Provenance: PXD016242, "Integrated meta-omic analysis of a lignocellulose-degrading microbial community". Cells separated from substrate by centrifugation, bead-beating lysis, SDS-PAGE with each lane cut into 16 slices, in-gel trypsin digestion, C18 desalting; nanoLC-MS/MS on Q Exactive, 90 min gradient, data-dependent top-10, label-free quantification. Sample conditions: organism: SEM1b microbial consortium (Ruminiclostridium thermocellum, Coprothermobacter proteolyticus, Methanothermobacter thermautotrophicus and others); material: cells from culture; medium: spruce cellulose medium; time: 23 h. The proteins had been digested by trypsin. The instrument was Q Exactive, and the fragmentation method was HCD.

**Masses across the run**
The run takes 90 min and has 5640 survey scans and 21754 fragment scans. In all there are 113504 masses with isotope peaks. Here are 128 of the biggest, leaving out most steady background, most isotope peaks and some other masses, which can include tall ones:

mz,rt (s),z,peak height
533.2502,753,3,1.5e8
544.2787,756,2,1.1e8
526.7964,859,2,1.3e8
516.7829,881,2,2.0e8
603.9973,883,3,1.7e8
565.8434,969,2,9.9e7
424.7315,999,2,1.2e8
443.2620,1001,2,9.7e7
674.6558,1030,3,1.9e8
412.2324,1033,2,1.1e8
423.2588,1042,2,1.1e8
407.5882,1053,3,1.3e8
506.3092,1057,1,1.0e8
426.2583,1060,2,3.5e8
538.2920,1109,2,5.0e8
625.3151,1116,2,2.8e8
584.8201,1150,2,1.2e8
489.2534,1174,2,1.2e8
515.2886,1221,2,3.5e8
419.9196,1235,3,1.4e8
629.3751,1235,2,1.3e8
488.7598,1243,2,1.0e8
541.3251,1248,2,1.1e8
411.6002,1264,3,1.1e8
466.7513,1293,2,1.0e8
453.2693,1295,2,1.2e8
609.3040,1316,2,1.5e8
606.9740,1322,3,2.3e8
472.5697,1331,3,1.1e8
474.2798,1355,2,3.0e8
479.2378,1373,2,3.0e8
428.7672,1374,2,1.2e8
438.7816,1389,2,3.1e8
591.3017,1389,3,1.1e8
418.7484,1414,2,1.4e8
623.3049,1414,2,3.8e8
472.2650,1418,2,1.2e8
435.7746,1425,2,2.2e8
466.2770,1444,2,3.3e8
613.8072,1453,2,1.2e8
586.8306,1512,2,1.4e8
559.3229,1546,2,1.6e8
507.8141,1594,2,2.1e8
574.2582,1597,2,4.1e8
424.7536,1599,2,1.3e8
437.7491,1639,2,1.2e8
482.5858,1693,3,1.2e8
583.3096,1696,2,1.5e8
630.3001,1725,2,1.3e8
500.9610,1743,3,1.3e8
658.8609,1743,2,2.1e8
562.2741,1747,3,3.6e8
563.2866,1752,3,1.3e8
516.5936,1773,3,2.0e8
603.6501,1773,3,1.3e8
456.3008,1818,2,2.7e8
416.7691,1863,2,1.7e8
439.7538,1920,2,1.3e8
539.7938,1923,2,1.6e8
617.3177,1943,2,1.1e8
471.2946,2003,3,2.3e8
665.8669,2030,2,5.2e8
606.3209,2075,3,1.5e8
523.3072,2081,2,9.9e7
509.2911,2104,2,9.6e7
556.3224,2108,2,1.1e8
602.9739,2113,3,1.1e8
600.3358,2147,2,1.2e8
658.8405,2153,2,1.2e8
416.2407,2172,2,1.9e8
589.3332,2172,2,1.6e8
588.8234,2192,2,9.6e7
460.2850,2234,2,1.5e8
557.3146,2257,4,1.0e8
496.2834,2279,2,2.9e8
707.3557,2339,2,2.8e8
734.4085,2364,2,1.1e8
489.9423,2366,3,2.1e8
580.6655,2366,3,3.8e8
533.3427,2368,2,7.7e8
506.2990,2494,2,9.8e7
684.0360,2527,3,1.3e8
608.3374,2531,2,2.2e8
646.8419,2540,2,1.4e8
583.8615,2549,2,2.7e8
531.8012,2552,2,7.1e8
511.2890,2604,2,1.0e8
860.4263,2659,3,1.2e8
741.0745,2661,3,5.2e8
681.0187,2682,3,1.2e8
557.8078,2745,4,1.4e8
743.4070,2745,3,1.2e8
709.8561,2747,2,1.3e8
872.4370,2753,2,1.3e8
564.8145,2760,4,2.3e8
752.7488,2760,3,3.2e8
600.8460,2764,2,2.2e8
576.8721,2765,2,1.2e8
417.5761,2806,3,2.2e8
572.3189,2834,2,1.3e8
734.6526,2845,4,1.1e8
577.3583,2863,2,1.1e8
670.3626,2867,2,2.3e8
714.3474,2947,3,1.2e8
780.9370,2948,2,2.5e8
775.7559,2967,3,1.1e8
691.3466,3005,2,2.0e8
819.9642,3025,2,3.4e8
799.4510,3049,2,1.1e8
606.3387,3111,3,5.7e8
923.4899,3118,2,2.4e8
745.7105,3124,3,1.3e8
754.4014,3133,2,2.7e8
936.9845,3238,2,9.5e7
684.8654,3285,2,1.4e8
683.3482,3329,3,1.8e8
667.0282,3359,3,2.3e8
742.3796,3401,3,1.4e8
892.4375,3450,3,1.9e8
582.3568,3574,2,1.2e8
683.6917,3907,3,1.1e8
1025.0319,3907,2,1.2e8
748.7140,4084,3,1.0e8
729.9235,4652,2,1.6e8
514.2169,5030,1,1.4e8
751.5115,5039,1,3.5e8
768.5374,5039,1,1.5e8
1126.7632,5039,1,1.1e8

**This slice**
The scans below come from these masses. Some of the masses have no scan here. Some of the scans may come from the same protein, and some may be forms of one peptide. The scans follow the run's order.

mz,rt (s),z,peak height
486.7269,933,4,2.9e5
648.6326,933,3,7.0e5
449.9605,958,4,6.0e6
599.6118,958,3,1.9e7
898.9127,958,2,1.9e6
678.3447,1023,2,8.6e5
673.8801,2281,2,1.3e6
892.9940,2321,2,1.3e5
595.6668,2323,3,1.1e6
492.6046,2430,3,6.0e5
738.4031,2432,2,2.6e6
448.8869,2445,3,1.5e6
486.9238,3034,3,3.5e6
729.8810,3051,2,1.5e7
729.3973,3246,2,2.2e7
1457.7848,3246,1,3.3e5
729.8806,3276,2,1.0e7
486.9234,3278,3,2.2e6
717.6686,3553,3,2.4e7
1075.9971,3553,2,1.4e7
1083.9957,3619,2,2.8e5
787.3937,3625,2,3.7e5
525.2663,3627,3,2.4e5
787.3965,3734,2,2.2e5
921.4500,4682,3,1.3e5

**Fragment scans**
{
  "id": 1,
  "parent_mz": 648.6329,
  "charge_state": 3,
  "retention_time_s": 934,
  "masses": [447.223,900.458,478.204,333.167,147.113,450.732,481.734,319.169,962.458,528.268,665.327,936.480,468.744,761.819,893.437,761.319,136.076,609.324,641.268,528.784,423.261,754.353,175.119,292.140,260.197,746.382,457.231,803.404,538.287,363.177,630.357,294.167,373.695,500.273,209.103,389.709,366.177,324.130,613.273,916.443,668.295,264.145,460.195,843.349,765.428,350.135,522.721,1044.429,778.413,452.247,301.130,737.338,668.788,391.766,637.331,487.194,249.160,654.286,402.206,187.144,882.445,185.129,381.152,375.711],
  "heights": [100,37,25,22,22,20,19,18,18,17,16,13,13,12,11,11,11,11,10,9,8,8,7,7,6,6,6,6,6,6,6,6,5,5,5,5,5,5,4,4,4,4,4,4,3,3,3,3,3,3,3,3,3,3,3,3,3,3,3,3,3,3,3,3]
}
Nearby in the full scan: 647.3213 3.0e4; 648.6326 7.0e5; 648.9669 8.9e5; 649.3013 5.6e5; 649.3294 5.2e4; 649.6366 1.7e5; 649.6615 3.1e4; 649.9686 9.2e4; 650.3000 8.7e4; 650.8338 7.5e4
Matched peaks:
| m/z | ion |
|---|---|
| 147.113 | y1 |
| 260.197 | y2 |
| 423.261 | y3 |
| 538.287 | y4 |
| 609.324 | y5 |
| 746.382 | y6 |
| 373.695 | y6^2 |
| 803.404 | y7 |
| 402.206 | y7^2 |
| 900.458 | y8 |
| 450.732 | y8^2 |
| 294.167 | b2 |
| 457.231 | b3 |
| 528.268 | b4 |
| 665.327 | b5 |
| 333.167 | b5^2 |
| 778.413 | b6 |
| 389.709 | b6^2 |
| 893.437 | b7 |
| 447.223 | b7^2 |
| 1044.429 | b8 |
| 522.721 | b8^2 |
| 761.319 | b13^2 |
| 882.445 | y8-H2O |
| 500.273 | a4 |
| 637.331 | a5 |
| 209.103 | AH internal |
| 292.140 | PGH internal |
| 301.130 | HY internal |
| 324.130 | HAD internal |
| 350.135 | ADY internal |
| 363.177 | PGHA internal |
| 366.177 | HID internal |
| 381.152 | GHAD internal |
| 478.204 | PGHAD internal |
| 487.194 | HADY internal |
| 641.268 | PGHADY internal |
| 136.076 | Y immonium |
| 761.819 | b13^2 13C |
Ranked matches:
1. RHYAHIDC[Trioxidation]PGHADYIK (90%)
From: Elongation factor Tu (tuf, B5Y989, Coprothermobacter proteolyticus)

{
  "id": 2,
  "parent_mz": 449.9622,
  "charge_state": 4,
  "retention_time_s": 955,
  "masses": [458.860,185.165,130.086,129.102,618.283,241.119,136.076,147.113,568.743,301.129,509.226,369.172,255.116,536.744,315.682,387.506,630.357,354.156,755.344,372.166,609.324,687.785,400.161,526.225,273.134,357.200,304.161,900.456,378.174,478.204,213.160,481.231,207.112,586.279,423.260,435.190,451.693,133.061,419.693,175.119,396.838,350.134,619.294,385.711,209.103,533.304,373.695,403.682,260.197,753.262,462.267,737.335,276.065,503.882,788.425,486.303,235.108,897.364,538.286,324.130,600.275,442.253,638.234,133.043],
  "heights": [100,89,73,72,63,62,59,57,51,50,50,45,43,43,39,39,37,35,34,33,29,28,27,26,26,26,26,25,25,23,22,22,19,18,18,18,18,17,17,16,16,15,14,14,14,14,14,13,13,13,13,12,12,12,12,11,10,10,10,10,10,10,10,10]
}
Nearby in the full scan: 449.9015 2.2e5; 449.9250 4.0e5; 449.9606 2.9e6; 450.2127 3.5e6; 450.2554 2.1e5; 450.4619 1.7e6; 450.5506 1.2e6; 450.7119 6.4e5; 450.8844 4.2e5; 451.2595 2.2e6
Compared with scan 1, the neutral mass is about 147.06 Da lighter. The peaks in common include scan 1's y1, y2, y3, y4, y5, y6^2 and y8. Shifted by that mass, divided by the ion's charge: scan 1's b8 to 897.364 (b7 here), b13^2 to 687.785 (b12^2 here).
Matched peaks:
| m/z | ion |
|---|---|
| 147.113 | y1 |
| 260.197 | y2 |
| 423.260 | y3 |
| 538.286 | y4 |
| 609.324 | y5 |
| 373.695 | y6^2 |
| 900.456 | y8 |
| 301.129 | b2 |
| 372.166 | b3 |
| 509.226 | b4 |
| 255.116 | b4^2 |
| 737.335 | b6 |
| 369.172 | b6^2 |
| 897.364 | b7 |
| 526.225 | b9^2 |
| 396.838 | b10^3 |
| 687.785 | b12^2 |
| 458.860 | b12^3 |
| 129.102 | y1-H2O |
| 130.086 | y1-NH3 |
| 354.156 | b3-H2O |
| 273.134 | a2 |
| 481.231 | a4 |
| 207.112 | YA-CO internal |
| 209.103 | AH internal |
| 235.108 | YA internal |
| 276.065 | DC[Carbamidomethyl] internal |
| 324.130 | HAD internal |
| 350.134 | ADY internal |
| 478.204 | PGHAD internal |
| 133.043 | C(cam) immonium |
| 136.076 | Y immonium |
Ranked matches:
1. HYAHIDC[Carbamidomethyl]PGHADYIK (99%)
From: Elongation factor Tu (tuf, B5Y989, Coprothermobacter proteolyticus)

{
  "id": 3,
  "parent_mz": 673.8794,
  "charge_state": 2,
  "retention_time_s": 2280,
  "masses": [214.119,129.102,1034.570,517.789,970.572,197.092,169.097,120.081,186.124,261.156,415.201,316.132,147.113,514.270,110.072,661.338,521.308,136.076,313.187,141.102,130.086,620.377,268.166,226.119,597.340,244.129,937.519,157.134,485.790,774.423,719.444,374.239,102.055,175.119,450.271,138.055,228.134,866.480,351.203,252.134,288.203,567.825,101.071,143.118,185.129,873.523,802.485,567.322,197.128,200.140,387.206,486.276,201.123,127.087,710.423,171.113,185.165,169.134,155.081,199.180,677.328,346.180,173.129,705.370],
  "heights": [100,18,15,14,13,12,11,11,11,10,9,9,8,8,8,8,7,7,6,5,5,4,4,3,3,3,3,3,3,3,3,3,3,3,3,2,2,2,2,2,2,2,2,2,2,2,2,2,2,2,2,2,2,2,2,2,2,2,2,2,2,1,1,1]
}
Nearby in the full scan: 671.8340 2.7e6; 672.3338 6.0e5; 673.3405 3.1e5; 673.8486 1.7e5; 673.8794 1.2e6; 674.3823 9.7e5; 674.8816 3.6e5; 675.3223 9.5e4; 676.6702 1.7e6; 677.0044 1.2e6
Matched peaks:
| m/z | ion |
|---|---|
| 147.113 | y1 |
| 261.156 | y2 |
| 374.239 | y3 |
| 521.308 | y4 |
| 620.377 | y5 |
| 719.444 | y6 |
| 866.480 | y7 |
| 937.519 | y8 |
| 1034.570 | y9 |
| 517.789 | y9^2 |
| 567.322 | y10^2 |
| 214.119 | b2 |
| 313.187 | b3 |
| 129.102 | y1-H2O |
| 130.086 | y1-NH3 |
| 244.129 | y2-NH3 |
| 802.485 | y7-CH4SO |
| 873.523 | y8-CH4SO |
| 970.572 | y9-CH4SO |
| 485.790 | y9-CH4SO^2 |
| 197.092 | b2-NH3 |
| 186.124 | a2 |
| 141.102 | PA-CO internal |
| 169.097 | PA internal |
| 169.134 | VP-CO internal |
| 197.128 | VP internal |
| 200.140 | IN-CO internal |
| 228.134 | IN internal |
| 268.166 | VPA internal |
| 316.132 | PAM[Oxidation] internal |
| 346.180 | M[Oxidation]VV internal |
| 415.201 | VPAM[Oxidation] internal |
| 514.270 | PAM[Oxidation]VV internal |
| 661.338 | PAM[Oxidation]VVF internal |
| 120.081 | F immonium |
| 567.825 | y10^2 13C |
Ranked matches:
1. VNVPAM[Oxidation]VVFINK (99%)
From: Elongation factor Tu (tuf, B5Y989, Coprothermobacter proteolyticus)

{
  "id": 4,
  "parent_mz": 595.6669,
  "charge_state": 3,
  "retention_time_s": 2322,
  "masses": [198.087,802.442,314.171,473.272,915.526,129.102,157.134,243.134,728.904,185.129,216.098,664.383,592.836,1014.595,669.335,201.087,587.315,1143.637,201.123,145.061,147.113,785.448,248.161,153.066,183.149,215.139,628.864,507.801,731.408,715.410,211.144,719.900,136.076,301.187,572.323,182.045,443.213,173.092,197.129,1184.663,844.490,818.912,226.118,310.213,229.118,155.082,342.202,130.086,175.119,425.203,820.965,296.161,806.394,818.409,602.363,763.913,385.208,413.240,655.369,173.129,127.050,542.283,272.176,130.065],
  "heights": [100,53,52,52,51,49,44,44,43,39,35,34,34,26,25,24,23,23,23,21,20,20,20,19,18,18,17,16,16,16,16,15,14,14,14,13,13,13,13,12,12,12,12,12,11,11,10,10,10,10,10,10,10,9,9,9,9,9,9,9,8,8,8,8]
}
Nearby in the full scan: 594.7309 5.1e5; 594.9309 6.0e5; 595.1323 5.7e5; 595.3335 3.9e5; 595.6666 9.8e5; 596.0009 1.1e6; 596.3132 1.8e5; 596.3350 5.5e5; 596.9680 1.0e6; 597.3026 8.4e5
Matched peaks:
| m/z | ion |
|---|---|
| 147.113 | y1 |
| 248.161 | y2 |
| 473.272 | y4 |
| 587.315 | y5 |
| 715.410 | y6 |
| 802.442 | y7 |
| 915.526 | y8 |
| 1014.595 | y9 |
| 507.801 | y9^2 |
| 1143.637 | y10 |
| 572.323 | y10^2 |
| 628.864 | y11^2 |
| 664.383 | y12^2 |
| 728.904 | y13^2 |
| 785.448 | y14^2 |
| 820.965 | y15^2 |
| 145.061 | b2 |
| 216.098 | b3 |
| 129.102 | y1-H2O |
| 130.086 | y1-NH3 |
| 719.900 | y13-H2O^2 |
| 127.050 | b2-H2O |
| 198.087 | b3-H2O |
| 157.134 | AL-CO internal |
| 173.092 | EA-CO internal |
| 173.129 | LS-CO internal |
| 185.129 | AL internal |
| 201.087 | EA internal |
| 201.123 | LS internal |
| 215.139 | LE-CO internal |
| 226.118 | PQ internal |
| 229.118 | EV internal |
| 243.134 | LE internal |
| 296.161 | ALE-H2O internal |
| 314.171 | ALE internal |
| 342.202 | LEV internal |
| 385.208 | ALEA internal |
| 413.240 | ALEV internal |
| 443.213 | EALE internal |
Ranked matches:
1. GSALEALEVLSKNPQTK (99%)
From: Elongation factor Tu (tuf, B5Y989, Coprothermobacter proteolyticus)

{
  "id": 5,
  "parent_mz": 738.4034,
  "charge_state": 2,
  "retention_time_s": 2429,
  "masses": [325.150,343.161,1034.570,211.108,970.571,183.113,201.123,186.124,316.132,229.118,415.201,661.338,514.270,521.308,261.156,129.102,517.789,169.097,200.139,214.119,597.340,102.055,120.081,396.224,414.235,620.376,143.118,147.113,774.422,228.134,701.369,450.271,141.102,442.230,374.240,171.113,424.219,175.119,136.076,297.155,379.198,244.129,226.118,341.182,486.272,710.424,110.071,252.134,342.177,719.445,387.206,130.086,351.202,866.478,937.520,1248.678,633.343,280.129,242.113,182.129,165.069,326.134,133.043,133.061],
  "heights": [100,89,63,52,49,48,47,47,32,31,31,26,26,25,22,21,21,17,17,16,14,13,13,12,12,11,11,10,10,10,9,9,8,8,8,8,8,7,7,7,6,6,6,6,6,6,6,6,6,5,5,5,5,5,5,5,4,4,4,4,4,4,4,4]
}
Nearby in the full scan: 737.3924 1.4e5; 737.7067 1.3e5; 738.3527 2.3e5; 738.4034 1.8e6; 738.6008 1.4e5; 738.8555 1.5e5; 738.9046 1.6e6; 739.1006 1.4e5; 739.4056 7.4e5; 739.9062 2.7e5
Relative to scan 3, the neutral mass is about 129.05 Da heavier. The peaks in common include scan 3's y3, y4, y5, y6, y7, y8, y9 and y9^2. Moved by the same mass: that scan's b2 to 343.161 (b3 here), b3 to 442.230 (b4 here).
Matched peaks:
| m/z | ion |
|---|---|
| 147.113 | y1 |
| 261.156 | y2 |
| 374.240 | y3 |
| 521.308 | y4 |
| 620.376 | y5 |
| 719.445 | y6 |
| 866.478 | y7 |
| 937.520 | y8 |
| 1034.570 | y9 |
| 517.789 | y9^2 |
| 229.118 | b2 |
| 343.161 | b3 |
| 442.230 | b4 |
| 129.102 | y1-H2O |
| 130.086 | y1-NH3 |
| 244.129 | y2-NH3 |
| 970.571 | y9-CH4SO |
| 211.108 | b2-H2O |
| 325.150 | b3-H2O |
| 326.134 | b3-NH3 |
| 424.219 | b4-H2O |
| 102.055 | a1 |
| 201.123 | a2 |
| 414.235 | a4 |
| 141.102 | PA-CO internal |
| 169.097 | PA internal |
| 186.124 | VN-CO internal |
| 200.139 | IN-CO internal |
| 214.119 | VN internal |
| 228.134 | IN internal |
| 316.132 | PAM[Oxidation] internal |
| 415.201 | VPAM[Oxidation] internal |
| 514.270 | PAM[Oxidation]VV internal |
| 661.338 | PAM[Oxidation]VVF internal |
| 120.081 | F immonium |
Ranked matches:
1. Q[Deamidated]VNVPAM[Oxidation]VVFINK (85%)
2. QVN[Deamidated]VPAM[Oxidation]VVFINK (10%)
From: Elongation factor Tu (tuf, B5Y989, Coprothermobacter proteolyticus)

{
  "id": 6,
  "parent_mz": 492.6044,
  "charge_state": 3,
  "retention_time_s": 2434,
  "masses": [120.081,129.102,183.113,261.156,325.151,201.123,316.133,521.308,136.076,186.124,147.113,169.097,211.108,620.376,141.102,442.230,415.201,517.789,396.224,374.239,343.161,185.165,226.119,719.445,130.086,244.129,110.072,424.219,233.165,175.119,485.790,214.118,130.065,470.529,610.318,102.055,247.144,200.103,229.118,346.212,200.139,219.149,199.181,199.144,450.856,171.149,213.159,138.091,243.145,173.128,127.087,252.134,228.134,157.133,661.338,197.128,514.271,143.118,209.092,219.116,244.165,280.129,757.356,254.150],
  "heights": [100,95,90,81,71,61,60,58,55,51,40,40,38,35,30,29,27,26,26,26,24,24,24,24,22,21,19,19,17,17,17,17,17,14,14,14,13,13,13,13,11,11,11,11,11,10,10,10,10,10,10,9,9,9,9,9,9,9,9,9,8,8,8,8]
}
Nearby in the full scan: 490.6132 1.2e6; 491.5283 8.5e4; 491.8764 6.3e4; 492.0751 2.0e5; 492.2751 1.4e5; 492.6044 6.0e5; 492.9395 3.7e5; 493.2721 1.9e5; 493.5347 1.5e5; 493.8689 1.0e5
Same neutral mass as scan 5, in a different charge state and at about the same time. The peaks in common include that scan's b4, y1, y2, y3, y4, y5, y6 and y9^2.
Matched peaks:
| m/z | ion |
|---|---|
| 147.113 | y1 |
| 261.156 | y2 |
| 374.239 | y3 |
| 521.308 | y4 |
| 620.376 | y5 |
| 719.445 | y6 |
| 517.789 | y9^2 |
| 229.118 | b2 |
| 343.161 | b3 |
| 442.230 | b4 |
| 610.318 | b6 |
| 757.356 | b7 |
| 129.102 | y1-H2O |
| 130.086 | y1-NH3 |
| 243.145 | y2-H2O |
| 244.129 | y2-NH3 |
| 485.790 | y9-CH4SO^2 |
| 211.108 | b2-H2O |
| 325.151 | b3-H2O |
| 424.219 | b4-H2O |
| 102.055 | a1 |
| 201.123 | a2 |
| 141.102 | PA-CO internal |
| 169.097 | PA internal |
| 171.149 | VV-CO internal |
| 186.124 | VN-CO internal |
| 197.128 | VP internal |
| 199.144 | VV internal |
| 200.139 | IN-CO internal |
| 214.118 | VN internal |
| 219.149 | VF-CO internal |
| 228.134 | IN internal |
| 247.144 | VF internal |
| 316.133 | PAM[Oxidation] internal |
| 346.212 | VVF internal |
| 415.201 | VPAM[Oxidation] internal |
| 514.271 | PAM[Oxidation]VV internal |
| 661.338 | PAM[Oxidation]VVF internal |
| 120.081 | F immonium |
Ranked matches:
1. Q[Deamidated]VNVPAM[Oxidation]VVFINK (95%)
From: Elongation factor Tu (tuf, B5Y989, Coprothermobacter proteolyticus)

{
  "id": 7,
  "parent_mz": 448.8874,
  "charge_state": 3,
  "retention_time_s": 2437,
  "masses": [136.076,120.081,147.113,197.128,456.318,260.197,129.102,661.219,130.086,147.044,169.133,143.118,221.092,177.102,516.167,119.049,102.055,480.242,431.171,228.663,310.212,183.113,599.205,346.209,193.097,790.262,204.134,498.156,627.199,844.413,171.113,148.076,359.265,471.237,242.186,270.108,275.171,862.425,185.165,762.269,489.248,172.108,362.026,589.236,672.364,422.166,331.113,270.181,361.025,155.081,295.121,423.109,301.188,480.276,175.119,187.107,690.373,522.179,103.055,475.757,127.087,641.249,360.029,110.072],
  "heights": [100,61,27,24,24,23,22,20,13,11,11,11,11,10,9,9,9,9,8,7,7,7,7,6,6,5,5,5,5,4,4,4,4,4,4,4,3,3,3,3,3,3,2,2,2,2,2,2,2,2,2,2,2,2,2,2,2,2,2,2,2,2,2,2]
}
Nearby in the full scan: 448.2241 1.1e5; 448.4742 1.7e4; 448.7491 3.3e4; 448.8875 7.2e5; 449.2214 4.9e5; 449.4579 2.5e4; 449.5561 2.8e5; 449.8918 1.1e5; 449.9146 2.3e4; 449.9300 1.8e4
Matched peaks:
| m/z | ion |
|---|---|
| 147.113 | y1 |
| 260.197 | y2 |
| 359.265 | y3 |
| 456.318 | y4 |
| 228.663 | y4^2 |
| 489.248 | y9^2 |
| 221.092 | b2 |
| 661.219 | b6 |
| 790.262 | b7 |
| 129.102 | y1-H2O |
| 130.086 | y1-NH3 |
| 242.186 | y2-H2O |
| 862.425 | y8-H2O |
| 480.242 | y9-H2O^2 |
| 193.097 | a2 |
| 762.269 | a7 |
| 127.087 | PG-CO internal |
| 155.081 | PG internal |
| 169.133 | VP-CO internal |
| 197.128 | VP internal |
| 310.212 | PVI internal |
| 423.109 | PGD[Cation:Al]E internal |
| 522.179 | PGD[Cation:Al]EV internal |
| 102.055 | E immonium |
| 120.081 | F immonium |
| 136.076 | Y immonium |
Ranked matches:
1. YGFPGDEVPVIK with an aluminium ion in place of three protons (+23.958 Da); the site is not settled (90%)
From: Elongation factor Tu (tuf, B5Y989, Coprothermobacter proteolyticus)

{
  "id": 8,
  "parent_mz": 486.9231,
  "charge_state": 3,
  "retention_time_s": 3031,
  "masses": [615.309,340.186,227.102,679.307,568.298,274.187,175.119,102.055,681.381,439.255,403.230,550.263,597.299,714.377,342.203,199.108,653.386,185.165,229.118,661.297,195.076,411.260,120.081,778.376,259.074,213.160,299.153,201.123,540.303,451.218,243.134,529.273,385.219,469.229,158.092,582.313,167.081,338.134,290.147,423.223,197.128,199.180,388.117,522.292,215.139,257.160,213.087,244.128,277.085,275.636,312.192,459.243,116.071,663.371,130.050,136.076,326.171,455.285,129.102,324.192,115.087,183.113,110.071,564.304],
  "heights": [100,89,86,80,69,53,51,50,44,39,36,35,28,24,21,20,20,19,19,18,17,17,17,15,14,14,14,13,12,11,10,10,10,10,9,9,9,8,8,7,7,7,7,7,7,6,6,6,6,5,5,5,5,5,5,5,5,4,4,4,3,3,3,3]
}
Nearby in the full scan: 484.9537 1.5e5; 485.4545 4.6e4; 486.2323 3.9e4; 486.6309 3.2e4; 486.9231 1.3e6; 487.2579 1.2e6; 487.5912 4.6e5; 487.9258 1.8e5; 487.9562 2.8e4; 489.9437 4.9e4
Matched peaks:
| m/z | ion |
|---|---|
| 175.119 | y1 |
| 274.187 | y2 |
| 403.230 | y3 |
| 550.263 | y4 |
| 275.636 | y4^2 |
| 679.307 | y5 |
| 778.376 | y6 |
| 227.102 | b2 |
| 340.186 | b3 |
| 439.255 | b4 |
| 568.298 | b5 |
| 681.381 | b6 |
| 158.092 | y1-NH3 |
| 257.160 | y2-NH3 |
| 385.219 | y3-H2O |
| 615.309 | y5-CH4SO |
| 661.297 | y5-H2O |
| 714.377 | y6-CH4SO |
| 663.371 | b6-H2O |
| 199.108 | a2 |
| 312.192 | a3 |
| 411.260 | a4 |
| 540.303 | a5 |
| 653.386 | a6 |
| 185.165 | LV-CO internal |
| 201.123 | VE-CO internal |
| 213.160 | LV internal |
| 215.139 | EL-CO internal |
| 229.118 | VE internal |
| 243.134 | EL internal |
| 259.074 | EM[Oxidation]-H2O internal |
| 277.085 | EM[Oxidation] internal |
| 324.192 | ELV-H2O internal |
| 342.203 | ELV internal |
| 455.285 | LVEL internal |
| 102.055 | E immonium |
Ranked matches:
1. PELVELVEM[Oxidation]EVR (99%)
From: Elongation factor Tu (tuf, B5Y989, Coprothermobacter proteolyticus)

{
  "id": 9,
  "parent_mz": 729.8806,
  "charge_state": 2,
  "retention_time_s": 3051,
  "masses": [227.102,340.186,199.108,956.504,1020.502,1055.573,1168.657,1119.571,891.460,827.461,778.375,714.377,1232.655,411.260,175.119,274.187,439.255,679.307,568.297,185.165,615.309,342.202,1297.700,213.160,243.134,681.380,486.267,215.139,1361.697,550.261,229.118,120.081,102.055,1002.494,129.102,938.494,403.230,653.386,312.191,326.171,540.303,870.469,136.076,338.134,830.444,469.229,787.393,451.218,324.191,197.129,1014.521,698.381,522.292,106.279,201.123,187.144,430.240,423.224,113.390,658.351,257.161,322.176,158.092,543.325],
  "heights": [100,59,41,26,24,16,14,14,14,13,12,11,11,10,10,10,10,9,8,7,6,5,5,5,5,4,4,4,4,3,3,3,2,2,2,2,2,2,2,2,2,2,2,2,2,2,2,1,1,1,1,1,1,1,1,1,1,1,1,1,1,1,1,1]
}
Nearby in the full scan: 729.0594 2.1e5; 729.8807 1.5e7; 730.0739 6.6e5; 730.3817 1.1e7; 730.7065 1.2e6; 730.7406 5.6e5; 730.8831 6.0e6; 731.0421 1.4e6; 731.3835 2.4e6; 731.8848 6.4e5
Same neutral mass as scan 8, in a different charge state and at about the same time. Recurring here: that scan's b5, b6, y1, y2, y3, y4, y5 and y6.
Matched peaks:
| m/z | ion |
|---|---|
| 175.119 | y1 |
| 274.187 | y2 |
| 403.230 | y3 |
| 550.261 | y4 |
| 679.307 | y5 |
| 778.375 | y6 |
| 891.460 | y7 |
| 1020.502 | y8 |
| 1119.571 | y9 |
| 1232.655 | y10 |
| 1361.697 | y11 |
| 227.102 | b2 |
| 340.186 | b3 |
| 439.255 | b4 |
| 568.297 | b5 |
| 681.380 | b6 |
| 158.092 | y1-NH3 |
| 257.161 | y2-NH3 |
| 486.267 | y4-CH4SO |
| 615.309 | y5-CH4SO |
| 714.377 | y6-CH4SO |
| 827.461 | y7-CH4SO |
| 956.504 | y8-CH4SO |
| 1002.494 | y8-H2O |
| 1055.573 | y9-CH4SO |
| 1168.657 | y10-CH4SO |
| 1297.700 | y11-CH4SO |
| 322.176 | b3-H2O |
| 199.108 | a2 |
| 312.191 | a3 |
| 411.260 | a4 |
| 540.303 | a5 |
| 653.386 | a6 |
| 185.165 | LV-CO internal |
| 201.123 | VE-CO internal |
| 213.160 | LV internal |
| 215.139 | EL-CO internal |
| 229.118 | VE internal |
| 243.134 | EL internal |
| 324.191 | ELV-H2O internal |
| 342.202 | ELV internal |
| 102.055 | E immonium |
Ranked matches:
1. PELVELVEM[Oxidation]EVR (99%)
From: Elongation factor Tu (tuf, B5Y989, Coprothermobacter proteolyticus)

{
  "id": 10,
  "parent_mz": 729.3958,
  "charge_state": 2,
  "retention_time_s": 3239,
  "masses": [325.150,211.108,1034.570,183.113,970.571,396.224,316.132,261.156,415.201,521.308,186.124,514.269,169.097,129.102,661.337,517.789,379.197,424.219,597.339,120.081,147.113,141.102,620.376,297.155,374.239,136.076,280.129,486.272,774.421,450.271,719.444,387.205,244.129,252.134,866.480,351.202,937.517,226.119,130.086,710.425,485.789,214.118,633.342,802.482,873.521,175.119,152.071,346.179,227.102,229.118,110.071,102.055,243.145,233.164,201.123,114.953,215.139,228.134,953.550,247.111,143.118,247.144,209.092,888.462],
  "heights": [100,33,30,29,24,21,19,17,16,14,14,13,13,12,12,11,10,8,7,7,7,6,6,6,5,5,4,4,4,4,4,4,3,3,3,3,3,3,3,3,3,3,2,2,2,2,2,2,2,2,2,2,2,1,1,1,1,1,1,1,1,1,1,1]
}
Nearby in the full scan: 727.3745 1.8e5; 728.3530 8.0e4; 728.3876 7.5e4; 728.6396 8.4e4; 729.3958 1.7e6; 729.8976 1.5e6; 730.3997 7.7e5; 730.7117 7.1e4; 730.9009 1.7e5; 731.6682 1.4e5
Relative to scan 6, the neutral mass is about 18.01 Da lighter. Shared peaks include scan 6's y1, y2, y3, y4, y5, y6 and y9^2. Shifted by that mass: that scan's b2 to 211.108, b3 to 325.150, b4 to 424.219.
Matched peaks:
| m/z | ion |
|---|---|
| 147.113 | y1 |
| 261.156 | y2 |
| 374.239 | y3 |
| 521.308 | y4 |
| 620.376 | y5 |
| 719.444 | y6 |
| 866.480 | y7 |
| 937.517 | y8 |
| 1034.570 | y9 |
| 517.789 | y9^2 |
| 211.108 | b2 |
| 325.150 | b3 |
| 424.219 | b4 |
| 129.102 | y1-H2O |
| 130.086 | y1-NH3 |
| 243.145 | y2-H2O |
| 244.129 | y2-NH3 |
| 802.482 | y7-CH4SO |
| 873.521 | y8-CH4SO |
| 970.571 | y9-CH4SO |
| 485.789 | y9-CH4SO^2 |
| 183.113 | a2 |
| 297.155 | a3 |
| 396.224 | a4 |
| 141.102 | PA-CO internal |
| 169.097 | PA internal |
| 186.124 | VN-CO internal |
| 214.118 | VN internal |
| 228.134 | IN internal |
| 247.111 | M[Oxidation]V internal |
| 247.144 | VF internal |
| 316.132 | PAM[Oxidation] internal |
| 346.179 | M[Oxidation]VV internal |
| 415.201 | VPAM[Oxidation] internal |
| 514.269 | PAM[Oxidation]VV internal |
| 661.337 | PAM[Oxidation]VVF internal |
| 120.081 | F immonium |
Ranked matches:
1. [Gln->pyro-Glu]-QVNVPAM[Oxidation]VVFINK (99%)
From: Elongation factor Tu (tuf, B5Y989, Coprothermobacter proteolyticus)

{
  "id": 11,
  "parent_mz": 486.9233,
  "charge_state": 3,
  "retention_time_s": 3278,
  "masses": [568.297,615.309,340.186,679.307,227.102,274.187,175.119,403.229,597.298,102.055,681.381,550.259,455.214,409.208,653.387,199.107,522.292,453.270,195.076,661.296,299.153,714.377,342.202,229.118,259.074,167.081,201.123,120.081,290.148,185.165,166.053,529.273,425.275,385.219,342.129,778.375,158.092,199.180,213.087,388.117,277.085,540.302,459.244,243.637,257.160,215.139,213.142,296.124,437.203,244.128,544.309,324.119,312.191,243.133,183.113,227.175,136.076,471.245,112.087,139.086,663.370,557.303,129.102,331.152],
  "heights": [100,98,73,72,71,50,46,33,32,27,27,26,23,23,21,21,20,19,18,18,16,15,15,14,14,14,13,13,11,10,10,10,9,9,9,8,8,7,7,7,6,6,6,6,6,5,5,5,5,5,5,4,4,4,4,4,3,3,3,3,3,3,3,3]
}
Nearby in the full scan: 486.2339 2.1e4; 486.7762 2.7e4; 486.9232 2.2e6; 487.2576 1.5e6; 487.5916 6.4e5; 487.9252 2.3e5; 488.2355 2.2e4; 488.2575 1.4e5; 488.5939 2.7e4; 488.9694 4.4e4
Same precursor as scan 8, but 4 min later. The peaks in common include scan 8's b5, b6, y1, y2, y3, y4, y5 and y6.
Matched peaks:
| m/z | ion |
|---|---|
| 175.119 | y1 |
| 274.187 | y2 |
| 403.229 | y3 |
| 550.259 | y4 |
| 679.307 | y5 |
| 778.375 | y6 |
| 227.102 | b2 |
| 340.186 | b3 |
| 568.297 | b5 |
| 681.381 | b6 |
| 158.092 | y1-NH3 |
| 257.160 | y2-NH3 |
| 385.219 | y3-H2O |
| 615.309 | y5-CH4SO |
| 661.296 | y5-H2O |
| 331.152 | y5-H2O^2 |
| 714.377 | y6-CH4SO |
| 663.370 | b6-H2O |
| 199.107 | a2 |
| 312.191 | a3 |
| 540.302 | a5 |
| 653.387 | a6 |
| 201.123 | VE-CO internal |
| 215.139 | EL-CO internal |
| 229.118 | VE internal |
| 243.133 | EL internal |
| 259.074 | EM[Oxidation]-H2O internal |
| 277.085 | EM[Oxidation] internal |
| 342.202 | ELV internal |
| 471.245 | ELVE internal |
| 102.055 | E immonium |
| 112.087 | R-NH3 immonium |
Ranked matches:
1. PELVELVEM[Oxidation]EVR (99%)
From: Elongation factor Tu (tuf, B5Y989, Coprothermobacter proteolyticus)

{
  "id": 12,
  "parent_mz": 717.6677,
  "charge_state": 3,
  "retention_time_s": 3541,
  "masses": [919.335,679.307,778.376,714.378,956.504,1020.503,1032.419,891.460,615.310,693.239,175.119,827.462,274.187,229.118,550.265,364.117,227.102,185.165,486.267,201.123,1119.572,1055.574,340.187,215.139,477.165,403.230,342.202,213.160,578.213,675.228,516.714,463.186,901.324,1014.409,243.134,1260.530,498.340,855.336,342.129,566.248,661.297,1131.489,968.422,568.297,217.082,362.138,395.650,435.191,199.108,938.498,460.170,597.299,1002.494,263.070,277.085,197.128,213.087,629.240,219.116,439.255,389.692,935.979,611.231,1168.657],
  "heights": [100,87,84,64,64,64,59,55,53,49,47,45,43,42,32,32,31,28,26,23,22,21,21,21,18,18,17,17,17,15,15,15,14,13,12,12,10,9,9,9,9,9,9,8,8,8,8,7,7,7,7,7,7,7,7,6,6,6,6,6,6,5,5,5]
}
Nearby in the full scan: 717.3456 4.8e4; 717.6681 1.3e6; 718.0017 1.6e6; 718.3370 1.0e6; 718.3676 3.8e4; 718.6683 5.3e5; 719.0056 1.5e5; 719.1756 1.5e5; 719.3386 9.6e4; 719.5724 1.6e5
Relative to scan 11, the neutral mass is about 692.23 Da heavier. Shared peaks include that scan's y1, y2, y3, y4, y5 and y6. Moved by the same mass: scan 11's b2 to 919.335 (b8 here), b3 to 1032.419 (b9 here), b5 to 1260.530 (b11 here).
Matched peaks:
| m/z | ion |
|---|---|
| 175.119 | y1 |
| 274.187 | y2 |
| 403.230 | y3 |
| 550.265 | y4 |
| 679.307 | y5 |
| 778.376 | y6 |
| 389.692 | y6^2 |
| 891.460 | y7 |
| 1020.503 | y8 |
| 1119.572 | y9 |
| 217.082 | b2 |
| 364.117 | b3 |
| 463.186 | b4 |
| 578.213 | b5 |
| 693.239 | b6 |
| 919.335 | b8 |
| 1032.419 | b9 |
| 1131.489 | b10 |
| 1260.530 | b11 |
| 486.267 | y4-CH4SO |
| 615.310 | y5-CH4SO |
| 661.297 | y5-H2O |
| 714.378 | y6-CH4SO |
| 827.462 | y7-CH4SO |
| 956.504 | y8-CH4SO |
| 1002.494 | y8-H2O |
| 1055.574 | y9-CH4SO |
| 1168.657 | y10-CH4SO |
| 629.240 | b6-CH4SO |
| 675.228 | b6-H2O |
| 855.336 | b8-CH4SO |
| 901.324 | b8-H2O |
| 968.422 | b9-CH4SO |
| 1014.409 | b9-H2O |
| 435.191 | a4 |
| 185.165 | LV-CO internal |
| 199.108 | PE-CO internal |
| 201.123 | VE-CO internal |
| 213.087 | DP internal |
| 213.160 | LV internal |
| 215.139 | EL-CO internal |
| 227.102 | PE internal |
| 229.118 | VE internal |
| 243.134 | EL internal |
| 263.070 | DM[Oxidation] internal |
| 277.085 | EM[Oxidation] internal |
| 340.187 | PEL internal |
| 342.129 | DPE internal |
| 342.202 | ELV internal |
| 362.138 | DM[Oxidation]V internal |
| 439.255 | PELV internal |
| 477.165 | DM[Oxidation]VD internal |
| 568.297 | PELVE internal |
Ranked matches:
1. TDM[Oxidation]VDDPELVELVEM[Oxidation]EVR (99%)
From: Elongation factor Tu (tuf, B5Y989, Coprothermobacter proteolyticus)

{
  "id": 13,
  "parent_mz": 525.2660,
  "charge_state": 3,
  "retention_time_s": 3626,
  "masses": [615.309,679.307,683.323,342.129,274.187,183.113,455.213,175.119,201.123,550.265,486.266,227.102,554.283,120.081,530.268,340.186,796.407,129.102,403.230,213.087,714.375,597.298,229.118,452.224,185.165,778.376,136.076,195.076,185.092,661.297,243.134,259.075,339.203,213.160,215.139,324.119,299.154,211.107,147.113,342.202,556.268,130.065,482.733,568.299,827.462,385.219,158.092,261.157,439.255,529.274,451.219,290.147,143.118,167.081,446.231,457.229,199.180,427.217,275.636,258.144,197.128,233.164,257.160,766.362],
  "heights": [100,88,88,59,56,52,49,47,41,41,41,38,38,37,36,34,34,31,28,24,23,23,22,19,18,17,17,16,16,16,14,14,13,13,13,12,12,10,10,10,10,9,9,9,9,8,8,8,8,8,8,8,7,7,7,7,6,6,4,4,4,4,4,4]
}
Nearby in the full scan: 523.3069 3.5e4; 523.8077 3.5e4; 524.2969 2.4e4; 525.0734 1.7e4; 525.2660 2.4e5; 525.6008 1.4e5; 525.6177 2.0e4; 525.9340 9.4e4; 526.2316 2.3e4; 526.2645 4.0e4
Against scan 11, this peptide measures about 115.03 Da heavier. The peaks in common include that scan's y1, y2, y3, y4, y5 and y6. Moved by the same mass: that scan's b2 to 342.129 (b3 here), b3 to 455.213 (b4 here), b5 to 683.323 (b6 here), b6 to 796.407 (b7 here).
Matched peaks:
| m/z | ion |
|---|---|
| 175.119 | y1 |
| 274.187 | y2 |
| 403.230 | y3 |
| 550.265 | y4 |
| 275.636 | y4^2 |
| 679.307 | y5 |
| 778.376 | y6 |
| 446.231 | y7^2 |
| 213.087 | b2 |
| 342.129 | b3 |
| 455.213 | b4 |
| 554.283 | b5 |
| 683.323 | b6 |
| 796.407 | b7 |
| 158.092 | y1-NH3 |
| 257.160 | y2-NH3 |
| 385.219 | y3-H2O |
| 486.266 | y4-CH4SO |
| 615.309 | y5-CH4SO |
| 661.297 | y5-H2O |
| 714.375 | y6-CH4SO |
| 827.462 | y7-CH4SO |
| 195.076 | b2-H2O |
| 324.119 | b3-H2O |
| 185.092 | a2 |
| 427.217 | a4 |
| 185.165 | LV-CO internal |
| 201.123 | VE-CO internal |
| 211.107 | VE-H2O internal |
| 213.160 | LV internal |
| 215.139 | EL-CO internal |
| 227.102 | PE internal |
| 229.118 | VE internal |
| 243.134 | EL internal |
| 340.186 | PEL internal |
| 342.202 | ELV internal |
| 439.255 | PELV internal |
| 568.299 | PELVE internal |
Ranked matches:
1. DPELVELVEM[Oxidation]EVR (99%)
From: Elongation factor Tu (tuf, B5Y989, Coprothermobacter proteolyticus)

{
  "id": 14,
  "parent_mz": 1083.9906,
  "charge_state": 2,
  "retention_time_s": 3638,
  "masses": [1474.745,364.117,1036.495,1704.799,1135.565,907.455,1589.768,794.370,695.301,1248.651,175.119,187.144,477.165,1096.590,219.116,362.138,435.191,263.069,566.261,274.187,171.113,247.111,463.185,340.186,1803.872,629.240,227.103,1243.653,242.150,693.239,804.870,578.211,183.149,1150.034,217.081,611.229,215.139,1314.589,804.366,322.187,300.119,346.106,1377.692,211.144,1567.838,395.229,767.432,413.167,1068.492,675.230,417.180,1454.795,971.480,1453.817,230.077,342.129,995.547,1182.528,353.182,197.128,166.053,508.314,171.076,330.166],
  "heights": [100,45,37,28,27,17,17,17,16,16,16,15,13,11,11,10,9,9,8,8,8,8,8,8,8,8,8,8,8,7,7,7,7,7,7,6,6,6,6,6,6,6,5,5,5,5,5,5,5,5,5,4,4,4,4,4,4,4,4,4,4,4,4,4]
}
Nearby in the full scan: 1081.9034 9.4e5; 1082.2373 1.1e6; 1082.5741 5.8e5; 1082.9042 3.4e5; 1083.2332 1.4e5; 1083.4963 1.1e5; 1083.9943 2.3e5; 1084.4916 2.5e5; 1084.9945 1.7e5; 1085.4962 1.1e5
Relative to scan 12, this peptide measures about 15.99 Da heavier. The peaks in common include that scan's b2, b3, b4, b5, b6, y1 and y2. Moved by the same mass: scan 12's y4 to 566.261, y5 to 695.301, y6 to 794.370, y7 to 907.455, y8 to 1036.495.
Matched peaks:
| m/z | ion |
|---|---|
| 175.119 | y1 |
| 274.187 | y2 |
| 566.261 | y4 |
| 695.301 | y5 |
| 794.370 | y6 |
| 907.455 | y7 |
| 1036.495 | y8 |
| 1135.565 | y9 |
| 1248.651 | y10 |
| 1377.692 | y11 |
| 1474.745 | y12 |
| 1589.768 | y13 |
| 1704.799 | y14 |
| 1803.872 | y15 |
| 217.081 | b2 |
| 364.117 | b3 |
| 463.185 | b4 |
| 578.211 | b5 |
| 693.239 | b6 |
| 300.119 | b3-CH4SO |
| 346.106 | b3-H2O |
| 629.240 | b6-CH4SO |
| 675.230 | b6-H2O |
| 435.191 | a4 |
| 219.116 | M[Oxidation]V-CO internal |
| 227.103 | PE internal |
| 247.111 | M[Oxidation]V internal |
| 263.069 | DM[Oxidation] internal |
| 340.186 | PEL internal |
| 342.129 | DPE internal |
| 362.138 | DM[Oxidation]V internal |
| 477.165 | DM[Oxidation]VD internal |
Ranked matches:
1. TDM[Oxidation]VDDPELVELVEM[Dioxidation]EVR (90%)
From: Elongation factor Tu (tuf, B5Y989, Coprothermobacter proteolyticus)

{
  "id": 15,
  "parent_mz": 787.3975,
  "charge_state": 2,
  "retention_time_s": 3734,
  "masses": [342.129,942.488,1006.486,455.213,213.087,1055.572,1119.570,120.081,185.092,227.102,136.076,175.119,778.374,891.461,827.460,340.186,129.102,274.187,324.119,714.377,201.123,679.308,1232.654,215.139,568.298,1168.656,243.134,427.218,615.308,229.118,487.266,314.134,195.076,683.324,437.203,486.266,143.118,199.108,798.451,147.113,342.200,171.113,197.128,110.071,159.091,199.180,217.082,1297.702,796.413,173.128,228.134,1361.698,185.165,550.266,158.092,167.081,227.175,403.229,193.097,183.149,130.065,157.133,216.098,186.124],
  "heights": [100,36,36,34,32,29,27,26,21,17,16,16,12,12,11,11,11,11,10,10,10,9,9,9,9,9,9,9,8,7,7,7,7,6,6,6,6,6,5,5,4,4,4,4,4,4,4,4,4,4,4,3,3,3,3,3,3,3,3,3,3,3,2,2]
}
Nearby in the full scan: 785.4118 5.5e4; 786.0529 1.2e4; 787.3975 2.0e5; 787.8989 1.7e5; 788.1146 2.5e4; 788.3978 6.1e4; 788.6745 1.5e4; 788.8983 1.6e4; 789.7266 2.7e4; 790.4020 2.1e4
Same neutral mass as scan 13, at another charge, but 2 min later. Shared peaks include that scan's b6, b7, y1, y2, y3, y4, y5 and y6.
Matched peaks:
| m/z | ion |
|---|---|
| 175.119 | y1 |
| 274.187 | y2 |
| 403.229 | y3 |
| 550.266 | y4 |
| 679.308 | y5 |
| 778.374 | y6 |
| 891.461 | y7 |
| 1119.570 | y9 |
| 1232.654 | y10 |
| 1361.698 | y11 |
| 213.087 | b2 |
| 342.129 | b3 |
| 455.213 | b4 |
| 683.324 | b6 |
| 796.413 | b7 |
| 158.092 | y1-NH3 |
| 486.266 | y4-CH4SO |
| 615.308 | y5-CH4SO |
| 714.377 | y6-CH4SO |
| 827.460 | y7-CH4SO |
| 1055.572 | y9-CH4SO |
| 1168.656 | y10-CH4SO |
| 1297.702 | y11-CH4SO |
| 195.076 | b2-H2O |
| 324.119 | b3-H2O |
| 437.203 | b4-H2O |
| 185.092 | a2 |
| 314.134 | a3 |
| 427.218 | a4 |
| 199.108 | PE-CO internal |
| 201.123 | VE-CO internal |
| 215.139 | EL-CO internal |
| 227.102 | PE internal |
| 229.118 | VE internal |
| 243.134 | EL internal |
| 340.186 | PEL internal |
| 342.200 | ELV internal |
| 568.298 | PELVE internal |
Ranked matches:
1. DPELVELVEM[Oxidation]EVR (99%)
From: Elongation factor Tu (tuf, B5Y989, Coprothermobacter proteolyticus)

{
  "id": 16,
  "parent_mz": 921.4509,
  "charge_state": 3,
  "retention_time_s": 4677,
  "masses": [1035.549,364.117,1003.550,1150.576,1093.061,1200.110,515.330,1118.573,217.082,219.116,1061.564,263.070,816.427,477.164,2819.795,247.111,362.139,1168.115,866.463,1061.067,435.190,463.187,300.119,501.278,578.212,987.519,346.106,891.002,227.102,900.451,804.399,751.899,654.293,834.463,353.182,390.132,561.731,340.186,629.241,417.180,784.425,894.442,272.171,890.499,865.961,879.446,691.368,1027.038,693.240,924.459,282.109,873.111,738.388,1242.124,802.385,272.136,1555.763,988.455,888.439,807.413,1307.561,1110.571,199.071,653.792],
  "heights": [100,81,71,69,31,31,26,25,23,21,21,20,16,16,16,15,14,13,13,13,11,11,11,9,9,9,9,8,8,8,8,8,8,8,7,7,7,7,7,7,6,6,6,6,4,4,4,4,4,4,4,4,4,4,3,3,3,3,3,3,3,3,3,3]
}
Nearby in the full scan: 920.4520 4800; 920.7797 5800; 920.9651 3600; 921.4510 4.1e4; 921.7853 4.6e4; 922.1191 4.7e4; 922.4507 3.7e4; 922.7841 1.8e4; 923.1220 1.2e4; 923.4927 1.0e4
Compared with scan 12, this peptide measures about 611.35 Da heavier. Recurring here: scan 12's b2, b3, b4, b5 and b6.
Matched peaks:
| m/z | ion |
|---|---|
| 515.330 | y4 |
| 751.899 | y12^2 |
| 816.427 | y13^2 |
| 865.961 | y14^2 |
| 1035.549 | y17^2 |
| 1093.061 | y18^2 |
| 1150.576 | y19^2 |
| 1200.110 | y20^2 |
| 217.082 | b2 |
| 364.117 | b3 |
| 463.187 | b4 |
| 578.212 | b5 |
| 693.240 | b6 |
| 272.136 | y2-NH3 |
| 784.425 | y13-CH4SO^2 |
| 807.413 | y13-H2O^2 |
| 1003.550 | y17-CH4SO^2 |
| 1027.038 | y17-NH3^2 |
| 1061.067 | y18-CH4SO^2 |
| 1118.573 | y19-CH4SO^2 |
| 1168.115 | y20-CH4SO^2 |
| 199.071 | b2-H2O |
| 300.119 | b3-CH4SO |
| 346.106 | b3-H2O |
| 629.241 | b6-CH4SO |
| 435.190 | a4 |
| 219.116 | M[Oxidation]V-CO internal |
| 227.102 | PE internal |
| 247.111 | M[Oxidation]V internal |
| 263.070 | DM[Oxidation] internal |
| 340.186 | PEL internal |
| 362.139 | DM[Oxidation]V internal |
| 477.164 | DM[Oxidation]VD internal |
| 1061.564 | y18-CH4SO^2 13C |
Ranked matches:
1. TDM[Oxidation]VDDPELVELVEM[Oxidation]EVRDLLNR (90%)
From: Elongation factor Tu (tuf, B5Y989, Coprothermobacter proteolyticus)

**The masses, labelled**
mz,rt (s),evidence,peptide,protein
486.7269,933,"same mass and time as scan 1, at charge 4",RHYAHIDC[Trioxidation]PGHADYIK,tuf
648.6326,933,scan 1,RHYAHIDC[Trioxidation]PGHADYIK,tuf
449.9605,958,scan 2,HYAHIDC[Carbamidomethyl]PGHADYIK,tuf
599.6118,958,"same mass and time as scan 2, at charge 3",HYAHIDC[Carbamidomethyl]PGHADYIK,tuf
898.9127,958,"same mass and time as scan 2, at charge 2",HYAHIDC[Carbamidomethyl]PGHADYIK,tuf
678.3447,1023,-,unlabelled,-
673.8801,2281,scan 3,VNVPAM[Oxidation]VVFINK,tuf
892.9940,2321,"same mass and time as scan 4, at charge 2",GSALEALEVLSKNPQTK,tuf
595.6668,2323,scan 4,GSALEALEVLSKNPQTK,tuf
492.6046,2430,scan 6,Q[Deamidated]VNVPAM[Oxidation]VVFINK,tuf
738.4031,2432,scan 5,Q[Deamidated]VNVPAM[Oxidation]VVFINK (site uncertain),tuf
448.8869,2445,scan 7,YGFPGDEVPVIK + an aluminium ion in place of three protons (+23.958 Da) (site open),tuf
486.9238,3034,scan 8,PELVELVEM[Oxidation]EVR,tuf
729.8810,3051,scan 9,PELVELVEM[Oxidation]EVR,tuf
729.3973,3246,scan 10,[Gln->pyro-Glu]-QVNVPAM[Oxidation]VVFINK,tuf
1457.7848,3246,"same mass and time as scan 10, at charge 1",[Gln->pyro-Glu]-QVNVPAM[Oxidation]VVFINK,tuf
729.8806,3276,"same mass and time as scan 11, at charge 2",PELVELVEM[Oxidation]EVR,tuf
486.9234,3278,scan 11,PELVELVEM[Oxidation]EVR,tuf
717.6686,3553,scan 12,TDM[Oxidation]VDDPELVELVEM[Oxidation]EVR,tuf
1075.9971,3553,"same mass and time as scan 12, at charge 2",TDM[Oxidation]VDDPELVELVEM[Oxidation]EVR,tuf
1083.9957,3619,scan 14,TDM[Oxidation]VDDPELVELVEM[Dioxidation]EVR,tuf
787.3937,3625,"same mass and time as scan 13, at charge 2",DPELVELVEM[Oxidation]EVR,tuf
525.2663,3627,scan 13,DPELVELVEM[Oxidation]EVR,tuf
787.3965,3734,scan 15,DPELVELVEM[Oxidation]EVR,tuf
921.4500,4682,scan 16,TDM[Oxidation]VDDPELVELVEM[Oxidation]EVRDLLNR,tuf

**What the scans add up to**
- Scans 1, 2, 3, 4, 5, 6, 7, 8, 9, 10, 11, 12, 13, 14, 15 and 16: 10 peptides of Elongation factor Tu (tuf, B5Y989, Coprothermobacter proteolyticus). These scans cover residues 75-90 and 125-189 of its 405 residues.